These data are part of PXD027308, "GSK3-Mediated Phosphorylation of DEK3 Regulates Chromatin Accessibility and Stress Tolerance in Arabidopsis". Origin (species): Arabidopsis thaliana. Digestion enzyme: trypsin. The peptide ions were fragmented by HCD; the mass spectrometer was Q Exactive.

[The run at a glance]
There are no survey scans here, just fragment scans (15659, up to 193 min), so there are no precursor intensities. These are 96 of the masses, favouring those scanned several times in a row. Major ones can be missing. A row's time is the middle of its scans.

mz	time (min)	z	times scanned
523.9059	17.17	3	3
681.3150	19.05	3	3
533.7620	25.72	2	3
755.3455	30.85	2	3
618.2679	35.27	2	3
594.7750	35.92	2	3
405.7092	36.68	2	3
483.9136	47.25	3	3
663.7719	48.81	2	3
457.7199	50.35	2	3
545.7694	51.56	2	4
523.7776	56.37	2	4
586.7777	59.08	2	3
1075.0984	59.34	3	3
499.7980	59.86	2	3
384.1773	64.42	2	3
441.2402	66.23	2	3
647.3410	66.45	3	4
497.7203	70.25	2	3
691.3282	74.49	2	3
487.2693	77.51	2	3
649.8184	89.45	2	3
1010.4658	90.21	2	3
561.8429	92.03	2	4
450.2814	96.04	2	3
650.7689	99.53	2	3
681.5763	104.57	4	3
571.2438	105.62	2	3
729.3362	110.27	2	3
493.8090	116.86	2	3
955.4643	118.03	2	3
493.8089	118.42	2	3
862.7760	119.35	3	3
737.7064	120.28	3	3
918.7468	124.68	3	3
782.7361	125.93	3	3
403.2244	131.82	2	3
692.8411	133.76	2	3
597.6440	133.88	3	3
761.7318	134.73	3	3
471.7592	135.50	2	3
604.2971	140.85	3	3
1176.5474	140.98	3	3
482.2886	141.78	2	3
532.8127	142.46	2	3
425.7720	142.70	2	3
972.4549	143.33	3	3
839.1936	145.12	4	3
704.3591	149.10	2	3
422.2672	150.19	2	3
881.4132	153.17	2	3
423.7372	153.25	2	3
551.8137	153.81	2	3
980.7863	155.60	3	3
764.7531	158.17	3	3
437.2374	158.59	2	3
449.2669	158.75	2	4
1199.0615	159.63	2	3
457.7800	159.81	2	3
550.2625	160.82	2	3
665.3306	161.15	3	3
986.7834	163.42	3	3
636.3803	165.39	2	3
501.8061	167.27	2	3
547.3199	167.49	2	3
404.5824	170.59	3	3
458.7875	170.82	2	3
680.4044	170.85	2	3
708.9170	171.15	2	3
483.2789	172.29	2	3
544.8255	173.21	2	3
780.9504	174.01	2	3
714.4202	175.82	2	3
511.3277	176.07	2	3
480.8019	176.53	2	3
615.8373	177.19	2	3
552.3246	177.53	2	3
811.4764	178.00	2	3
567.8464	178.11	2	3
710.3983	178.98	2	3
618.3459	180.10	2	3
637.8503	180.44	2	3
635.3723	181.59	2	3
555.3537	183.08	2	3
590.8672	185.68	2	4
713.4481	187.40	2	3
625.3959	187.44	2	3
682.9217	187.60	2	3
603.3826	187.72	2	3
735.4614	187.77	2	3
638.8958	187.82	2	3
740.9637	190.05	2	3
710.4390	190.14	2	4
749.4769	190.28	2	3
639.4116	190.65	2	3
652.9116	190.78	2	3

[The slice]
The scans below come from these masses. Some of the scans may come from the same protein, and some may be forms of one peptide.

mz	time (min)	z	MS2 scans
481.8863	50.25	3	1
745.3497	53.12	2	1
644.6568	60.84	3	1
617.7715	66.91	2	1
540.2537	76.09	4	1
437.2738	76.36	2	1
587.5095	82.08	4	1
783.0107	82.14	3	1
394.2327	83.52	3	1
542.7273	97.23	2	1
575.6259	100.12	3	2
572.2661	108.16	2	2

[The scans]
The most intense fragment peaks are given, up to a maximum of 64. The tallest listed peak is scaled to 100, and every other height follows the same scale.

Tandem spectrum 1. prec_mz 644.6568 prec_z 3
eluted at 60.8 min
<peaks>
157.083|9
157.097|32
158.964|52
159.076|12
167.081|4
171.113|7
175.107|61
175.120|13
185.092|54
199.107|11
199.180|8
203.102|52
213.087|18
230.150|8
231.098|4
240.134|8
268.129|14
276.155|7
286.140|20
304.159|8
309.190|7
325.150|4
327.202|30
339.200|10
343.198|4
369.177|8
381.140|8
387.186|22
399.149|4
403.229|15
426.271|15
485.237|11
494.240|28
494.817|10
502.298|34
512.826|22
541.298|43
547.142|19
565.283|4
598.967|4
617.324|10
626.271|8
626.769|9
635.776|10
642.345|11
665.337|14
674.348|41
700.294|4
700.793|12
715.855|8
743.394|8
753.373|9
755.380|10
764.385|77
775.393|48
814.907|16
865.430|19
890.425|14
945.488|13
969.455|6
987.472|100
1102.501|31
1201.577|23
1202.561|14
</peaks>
Peaks accounted for: no ion series assigned
ID: unassigned

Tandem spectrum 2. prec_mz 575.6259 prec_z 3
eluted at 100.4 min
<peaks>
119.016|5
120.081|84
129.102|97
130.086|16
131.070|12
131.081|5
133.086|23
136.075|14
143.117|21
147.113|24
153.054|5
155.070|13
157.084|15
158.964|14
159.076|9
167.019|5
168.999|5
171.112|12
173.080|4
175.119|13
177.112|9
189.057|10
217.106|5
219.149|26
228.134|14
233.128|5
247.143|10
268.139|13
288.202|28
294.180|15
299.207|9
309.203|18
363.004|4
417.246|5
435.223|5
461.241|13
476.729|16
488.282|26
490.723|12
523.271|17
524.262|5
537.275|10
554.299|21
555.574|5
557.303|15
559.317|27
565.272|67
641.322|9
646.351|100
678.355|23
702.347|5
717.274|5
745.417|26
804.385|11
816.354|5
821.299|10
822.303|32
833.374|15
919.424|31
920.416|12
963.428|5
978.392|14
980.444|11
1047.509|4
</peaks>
Peaks accounted for: 147.113 y1 +K; 294.180 y2 +F; 554.299 y4 +PY; 641.322 y5 +S; 804.385 y6 +Y; 919.424 y7 +D; 1047.509 y8 +K; 524.262 y8²⁺; 268.139 b2 +Q[Ammonia-loss]R; 565.272 b5 +PAE; 678.355 b6 +I; 461.241 b8²⁺ +KD; 129.102 y1-H2O; 130.086 y1-NH3; 537.275 y4-NH3; 120.081 imm(F); 136.075 imm(Y)
ID: Q[Ammonia-loss]RPAEIKDYSPYFK (likely, 70%)

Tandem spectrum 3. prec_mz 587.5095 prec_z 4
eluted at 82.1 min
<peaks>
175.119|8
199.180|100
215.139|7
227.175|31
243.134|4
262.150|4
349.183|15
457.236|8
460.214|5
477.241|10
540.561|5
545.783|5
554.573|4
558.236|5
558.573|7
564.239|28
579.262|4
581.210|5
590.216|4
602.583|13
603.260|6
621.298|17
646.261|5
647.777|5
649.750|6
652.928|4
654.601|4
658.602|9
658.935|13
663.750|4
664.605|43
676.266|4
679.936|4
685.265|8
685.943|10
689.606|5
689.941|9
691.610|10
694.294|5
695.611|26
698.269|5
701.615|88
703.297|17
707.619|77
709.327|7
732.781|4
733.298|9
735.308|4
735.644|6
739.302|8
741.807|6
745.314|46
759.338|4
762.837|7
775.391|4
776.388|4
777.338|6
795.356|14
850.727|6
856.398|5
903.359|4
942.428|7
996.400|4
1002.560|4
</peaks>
Peaks accounted for: no ion series assigned
ID: unidentified

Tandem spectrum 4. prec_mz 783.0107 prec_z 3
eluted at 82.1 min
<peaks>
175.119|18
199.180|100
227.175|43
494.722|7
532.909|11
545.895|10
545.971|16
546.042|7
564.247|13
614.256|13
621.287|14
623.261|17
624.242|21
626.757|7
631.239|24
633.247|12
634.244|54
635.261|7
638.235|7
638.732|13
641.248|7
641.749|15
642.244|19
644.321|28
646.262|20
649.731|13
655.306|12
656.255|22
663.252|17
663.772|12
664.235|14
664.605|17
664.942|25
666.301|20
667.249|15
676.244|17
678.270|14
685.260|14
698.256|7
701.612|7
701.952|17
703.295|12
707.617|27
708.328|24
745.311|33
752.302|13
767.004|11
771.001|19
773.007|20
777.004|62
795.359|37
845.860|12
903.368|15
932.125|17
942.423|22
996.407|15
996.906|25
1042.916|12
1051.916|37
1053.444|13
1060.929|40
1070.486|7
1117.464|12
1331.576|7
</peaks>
Peaks accounted for: 175.119 y1 +R; 621.287 y6; 708.328 y7 +S; 795.359 y8 +S; 942.423 y9 +F; 1070.486 y10 +Q; 1331.576 y13 +SSS; 666.301 y13²⁺; 996.407 y19²⁺; 664.605 y19³⁺; 1060.929 y20²⁺ +E; 707.617 y20³⁺; 1117.464 y21²⁺ +L; 745.311 y21³⁺; 227.175 b2 +LL; 903.368 b8; 703.295 b13²⁺; 1053.444 y10-NH3; 614.256 y12-NH3²⁺; 1051.916 y20-H2O²⁺; 199.180 a2; 777.004 precursor-H2O³⁺; 664.942 y19³⁺+i; 996.906 y19²⁺+i
ID: LLEGEDAHLSSSQFSSGSQSSR with a potassium ion in place of a proton (+37.956 Da) (unlocalised) (probable, 90%)

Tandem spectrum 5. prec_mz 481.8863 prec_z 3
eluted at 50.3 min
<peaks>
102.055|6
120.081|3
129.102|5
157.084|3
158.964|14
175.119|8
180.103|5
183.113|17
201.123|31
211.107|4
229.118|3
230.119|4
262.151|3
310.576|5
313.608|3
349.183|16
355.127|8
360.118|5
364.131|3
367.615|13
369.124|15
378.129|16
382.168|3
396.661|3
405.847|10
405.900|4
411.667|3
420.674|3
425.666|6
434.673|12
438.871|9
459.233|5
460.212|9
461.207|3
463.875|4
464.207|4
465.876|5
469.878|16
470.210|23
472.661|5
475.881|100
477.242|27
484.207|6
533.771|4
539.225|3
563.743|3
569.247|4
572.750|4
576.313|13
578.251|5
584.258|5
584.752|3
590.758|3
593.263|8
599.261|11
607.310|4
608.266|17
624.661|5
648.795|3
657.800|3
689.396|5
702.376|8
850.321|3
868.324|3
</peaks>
Peaks accounted for: 175.119 y1 +R; 262.151 y2 +S; 349.183 y3 +S; 477.242 y4 +Q; 576.313 y5 +V; 689.396 y6 +L; 572.750 y10²⁺; 382.168 y10³⁺; 608.266 y11²⁺ +A; 405.847 y11³⁺; 657.800 y12²⁺ +V; 438.871 y12³⁺; 229.118 b2 +EV; 459.233 y4-H2O; 460.212 y4-NH3; 230.119 y4-H2O²⁺; 563.743 y10-H2O²⁺; 599.261 y11-H2O²⁺; 648.795 y12-H2O²⁺; 211.107 b2-H2O; 484.207 b5-NH3; 850.321 b8-H2O; 102.055 a1; 201.123 a2; 475.881 precursor-H2O³⁺
ID: EVASNSELVQSSR and a potassium ion in place of a proton (+37.956 Da), position not fixed by the fragments (probable, 90%)

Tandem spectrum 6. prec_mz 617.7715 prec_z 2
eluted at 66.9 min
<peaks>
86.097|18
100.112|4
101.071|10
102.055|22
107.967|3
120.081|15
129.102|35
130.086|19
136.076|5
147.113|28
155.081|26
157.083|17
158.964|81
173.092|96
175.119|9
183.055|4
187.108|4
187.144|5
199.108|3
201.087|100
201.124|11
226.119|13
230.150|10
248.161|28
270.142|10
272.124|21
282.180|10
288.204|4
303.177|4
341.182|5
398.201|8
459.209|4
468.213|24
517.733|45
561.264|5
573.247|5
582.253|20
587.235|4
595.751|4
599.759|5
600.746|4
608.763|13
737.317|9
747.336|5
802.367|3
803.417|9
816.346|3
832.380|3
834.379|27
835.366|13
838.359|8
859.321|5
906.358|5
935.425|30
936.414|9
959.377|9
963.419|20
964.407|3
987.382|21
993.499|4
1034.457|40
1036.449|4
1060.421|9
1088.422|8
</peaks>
Peaks accounted for: no ion series assigned
ID: not identified

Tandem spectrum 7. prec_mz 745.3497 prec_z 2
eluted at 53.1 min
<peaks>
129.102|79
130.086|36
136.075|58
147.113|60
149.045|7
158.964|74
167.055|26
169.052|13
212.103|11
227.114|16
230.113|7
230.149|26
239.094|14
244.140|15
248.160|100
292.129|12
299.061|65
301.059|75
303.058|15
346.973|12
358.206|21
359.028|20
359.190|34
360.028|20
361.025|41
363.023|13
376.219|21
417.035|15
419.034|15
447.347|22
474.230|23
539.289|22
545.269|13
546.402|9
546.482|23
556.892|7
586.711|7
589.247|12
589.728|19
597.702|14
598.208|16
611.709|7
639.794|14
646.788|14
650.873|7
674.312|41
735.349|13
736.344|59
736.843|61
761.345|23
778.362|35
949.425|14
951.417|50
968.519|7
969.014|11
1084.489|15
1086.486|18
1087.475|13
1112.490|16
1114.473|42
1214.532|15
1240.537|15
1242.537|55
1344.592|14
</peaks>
Peaks accounted for: 147.113 y1 +K; 248.160 y2 +T; 376.219 y3 +Q; 244.140 b2 +SR; 474.230 b4 +TE; 545.269 b5 +A; 674.312 b6 +E; 761.345 b7 +S; 951.417 b8 +W[Trp->Kynurenin]; 1114.473 b9 +Y; 1242.537 b10 +Q; 129.102 y1-H2O; 130.086 y1-NH3; 230.149 y2-H2O; 358.206 y3-H2O; 359.190 y3-NH3; 227.114 b2-NH3; 1086.486 a9; 736.344 precursor-H2O²⁺; 736.843 precursor-NH3²⁺; 212.103 QT-H2O internal; 230.113 QT internal; 292.129 YQ internal; 136.075 imm(Y)
ID: SRTEAESW[Trp->Kynurenin]YQTK (probable, 90%)

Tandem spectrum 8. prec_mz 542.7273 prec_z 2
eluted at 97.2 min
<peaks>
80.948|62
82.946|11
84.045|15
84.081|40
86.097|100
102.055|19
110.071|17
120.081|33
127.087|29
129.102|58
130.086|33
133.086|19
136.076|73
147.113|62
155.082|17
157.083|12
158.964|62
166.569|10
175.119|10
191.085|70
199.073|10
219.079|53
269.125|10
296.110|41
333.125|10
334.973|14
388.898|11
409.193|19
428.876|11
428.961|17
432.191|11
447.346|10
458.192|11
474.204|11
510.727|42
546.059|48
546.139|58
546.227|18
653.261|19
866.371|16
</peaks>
Peaks accounted for: 147.113 y1 +K; 296.110 y2 +C[+45.9877]; 409.193 y3 +L; 653.261 y5 +ED; 866.371 y7 +NV; 219.079 b2 +M[+15.9949]A; 333.125 b3 +N; 432.191 b4 +V; 129.102 y1-H2O; 130.086 y1-NH3; 155.082 b2-CH4SO; 269.125 b3-CH4SO; 191.085 a2; 510.727 precursor-CH4SO²⁺; 84.045 imm(E-H2O); 84.081 imm(K-NH3); 86.097 imm(L/I); 102.055 imm(E)
ID: M[+15.9949]ANVEDLC[+45.9877]K (probable, 90%)

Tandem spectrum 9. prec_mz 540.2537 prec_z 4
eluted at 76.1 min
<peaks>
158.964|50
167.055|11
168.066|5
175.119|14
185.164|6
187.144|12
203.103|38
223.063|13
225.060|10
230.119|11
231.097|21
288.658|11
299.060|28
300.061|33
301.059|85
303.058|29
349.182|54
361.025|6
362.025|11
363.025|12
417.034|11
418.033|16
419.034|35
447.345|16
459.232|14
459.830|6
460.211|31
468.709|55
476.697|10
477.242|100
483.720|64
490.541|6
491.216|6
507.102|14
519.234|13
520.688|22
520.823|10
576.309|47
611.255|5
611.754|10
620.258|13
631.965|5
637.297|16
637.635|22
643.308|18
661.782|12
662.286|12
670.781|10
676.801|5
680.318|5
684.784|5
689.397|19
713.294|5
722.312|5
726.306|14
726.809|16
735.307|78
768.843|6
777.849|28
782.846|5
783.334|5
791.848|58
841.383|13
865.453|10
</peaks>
Against scan 5, this peptide measures about 714.35 Da heavier. Shared peaks include that scan's y1, y3, y4, y5 and y6.
Peaks accounted for: 175.119 y1 +R; 349.182 y3 +SS; 477.242 y4 +Q; 576.309 y5 +V; 288.658 y5²⁺; 689.397 y6 +L; 643.308 y17³⁺; 231.097 b2 +TE; 491.216 b8²⁺; 670.781 b12²⁺; 735.307 b13²⁺ +E; 791.848 b14²⁺ +L; 841.383 b15²⁺ +V; 459.232 y4-H2O; 460.211 y4-NH3; 230.119 y4-H2O²⁺; 777.849 y14-NH3²⁺; 661.782 b12-H2O²⁺; 726.306 b13-H2O²⁺; 782.846 b14-H2O²⁺; 783.334 b14-NH3²⁺; 203.103 a2; 662.286 b12-H2O²⁺+i; 726.809 b13-H2O²⁺+i
ID: TEELNKEVASNSELVQSSR and a calcium ion in place of two protons (+37.947 Da), position not fixed by the fragments (probable, 90%)

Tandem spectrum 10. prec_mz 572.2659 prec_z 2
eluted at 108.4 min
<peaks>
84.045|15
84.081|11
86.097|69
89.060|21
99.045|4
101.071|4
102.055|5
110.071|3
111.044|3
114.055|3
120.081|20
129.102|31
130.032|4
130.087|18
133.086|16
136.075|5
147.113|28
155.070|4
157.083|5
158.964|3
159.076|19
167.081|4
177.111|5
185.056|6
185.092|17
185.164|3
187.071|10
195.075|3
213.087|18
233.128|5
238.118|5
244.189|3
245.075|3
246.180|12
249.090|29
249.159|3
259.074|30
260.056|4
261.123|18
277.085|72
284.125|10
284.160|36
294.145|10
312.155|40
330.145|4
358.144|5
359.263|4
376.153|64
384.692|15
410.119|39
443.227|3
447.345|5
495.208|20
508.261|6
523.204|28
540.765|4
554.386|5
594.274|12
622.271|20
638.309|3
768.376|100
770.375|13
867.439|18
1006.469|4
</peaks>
Peaks accounted for: 147.113 y1 +K; 246.180 y2 +V; 359.263 y3 +I; 508.261 y4 +C[+45.9877]; 768.376 y6 +PY; 384.692 y6²⁺; 867.439 y7 +V; 277.085 b2 +M[+15.9949]E; 376.153 b3 +V; 129.102 y1-H2O; 130.087 y1-NH3; 213.087 b2-CH4SO; 259.074 b2-H2O; 312.155 b3-CH4SO; 358.144 b3-H2O; 249.090 a2; 233.128 PY-CO internal; 261.123 PY internal; 410.119 PYC[+45.9877] internal; 523.204 PYC[+45.9877]I internal; 622.271 PYC[+45.9877]IV internal; 84.045 imm(E-H2O); 84.081 imm(K-NH3); 86.097 imm(L/I); 102.055 imm(E); 136.075 imm(Y)
ID: M[+15.9949]EVPYC[+45.9877]IVK (probable, 90%)

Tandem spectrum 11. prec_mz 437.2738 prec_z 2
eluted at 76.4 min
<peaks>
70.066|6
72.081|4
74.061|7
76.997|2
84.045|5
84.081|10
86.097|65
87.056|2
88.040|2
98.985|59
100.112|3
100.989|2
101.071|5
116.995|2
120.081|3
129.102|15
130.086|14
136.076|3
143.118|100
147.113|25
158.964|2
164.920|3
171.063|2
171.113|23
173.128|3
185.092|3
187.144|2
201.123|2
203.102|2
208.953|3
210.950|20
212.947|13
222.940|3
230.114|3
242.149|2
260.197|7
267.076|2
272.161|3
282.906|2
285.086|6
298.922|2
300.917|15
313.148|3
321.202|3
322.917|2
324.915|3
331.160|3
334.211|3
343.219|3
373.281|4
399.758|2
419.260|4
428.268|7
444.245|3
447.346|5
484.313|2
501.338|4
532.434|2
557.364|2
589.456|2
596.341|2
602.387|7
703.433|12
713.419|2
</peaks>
Peaks accounted for: 147.113 y1 +K; 260.197 y2 +L; 373.281 y3 +L; 501.338 y4 +Q; 602.387 y5 +T; 703.433 y6 +T; 171.113 b2 +GL; 272.161 b3 +T; 129.102 y1-H2O; 130.086 y1-NH3; 484.313 y4-NH3; 343.219 y6-H2O²⁺; 399.758 y7-H2O²⁺; 596.341 b6-H2O; 143.118 a2; 428.268 precursor-H2O²⁺; 185.092 TT-H2O internal; 203.102 TT internal; 230.114 TQ internal; 242.149 QL internal; 313.148 TTQ-H2O internal; 331.160 TTQ internal; 444.245 LTTQ internal; 74.061 imm(T); 84.045 imm(Q-NH3); 84.081 imm(K-NH3); 86.097 imm(L/I); 101.071 imm(Q)
ID: GLTTQLLK (confident, 99%)

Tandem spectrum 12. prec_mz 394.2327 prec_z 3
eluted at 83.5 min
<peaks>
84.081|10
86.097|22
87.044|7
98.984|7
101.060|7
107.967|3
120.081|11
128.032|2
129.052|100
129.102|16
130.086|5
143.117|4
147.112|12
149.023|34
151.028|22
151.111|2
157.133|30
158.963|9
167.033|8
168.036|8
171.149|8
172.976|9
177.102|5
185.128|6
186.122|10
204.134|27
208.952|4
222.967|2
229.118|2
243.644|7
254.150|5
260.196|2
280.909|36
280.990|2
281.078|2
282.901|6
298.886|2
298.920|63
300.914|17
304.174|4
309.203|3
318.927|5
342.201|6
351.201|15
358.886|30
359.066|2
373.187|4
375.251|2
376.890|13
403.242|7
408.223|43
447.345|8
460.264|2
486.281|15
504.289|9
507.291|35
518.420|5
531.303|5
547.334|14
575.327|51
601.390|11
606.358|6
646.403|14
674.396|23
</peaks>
Peaks accounted for: 147.112 y1 +K; 204.134 y2 +G; 351.201 y3 +F; 408.223 y4 +G; 507.291 y5 +V; 254.150 y5²⁺; 606.358 y6 +V; 304.174 b2 +RF; 403.242 b3 +V; 504.289 b4 +T; 575.327 b5 +A; 674.396 b6 +V; 129.102 y1-H2O; 130.086 y1-NH3; 186.122 y2-H2O; 486.281 b4-H2O; 243.644 b4-H2O²⁺; 375.251 a3; 547.334 a5; 646.403 a6; 84.081 imm(K-NH3); 120.081 imm(F)
ID: RFVTAVVGFGK (confident, 99%)

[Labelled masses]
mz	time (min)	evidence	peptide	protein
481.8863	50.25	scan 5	EVASNSELVQSSR + a potassium ion in place of a proton (+37.956 Da) (site open)	-
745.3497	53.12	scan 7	SRTEAESW[Trp->Kynurenin]YQTK	-
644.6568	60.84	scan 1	unlabelled	-
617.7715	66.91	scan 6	unlabelled	-
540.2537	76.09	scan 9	TEELNKEVASNSELVQSSR with a calcium ion in place of two protons (+37.947 Da); the site is not settled	-
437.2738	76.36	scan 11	GLTTQLLK	RPL17
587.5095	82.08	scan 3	unlabelled	-
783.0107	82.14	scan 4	LLEGEDAHLSSSQFSSGSQSSR and a potassium ion in place of a proton (+37.956 Da), position not fixed by the fragments	-
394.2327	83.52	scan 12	RFVTAVVGFGK	RPS30A
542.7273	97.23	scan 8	M[+15.9949]ANVEDLC[+45.9877]K	NOP5-2
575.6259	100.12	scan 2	Q[Ammonia-loss]RPAEIKDYSPYFK (uncertain)	-
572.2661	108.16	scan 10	M[+15.9949]EVPYC[+45.9877]IVK	RPL7AA (or a close relative)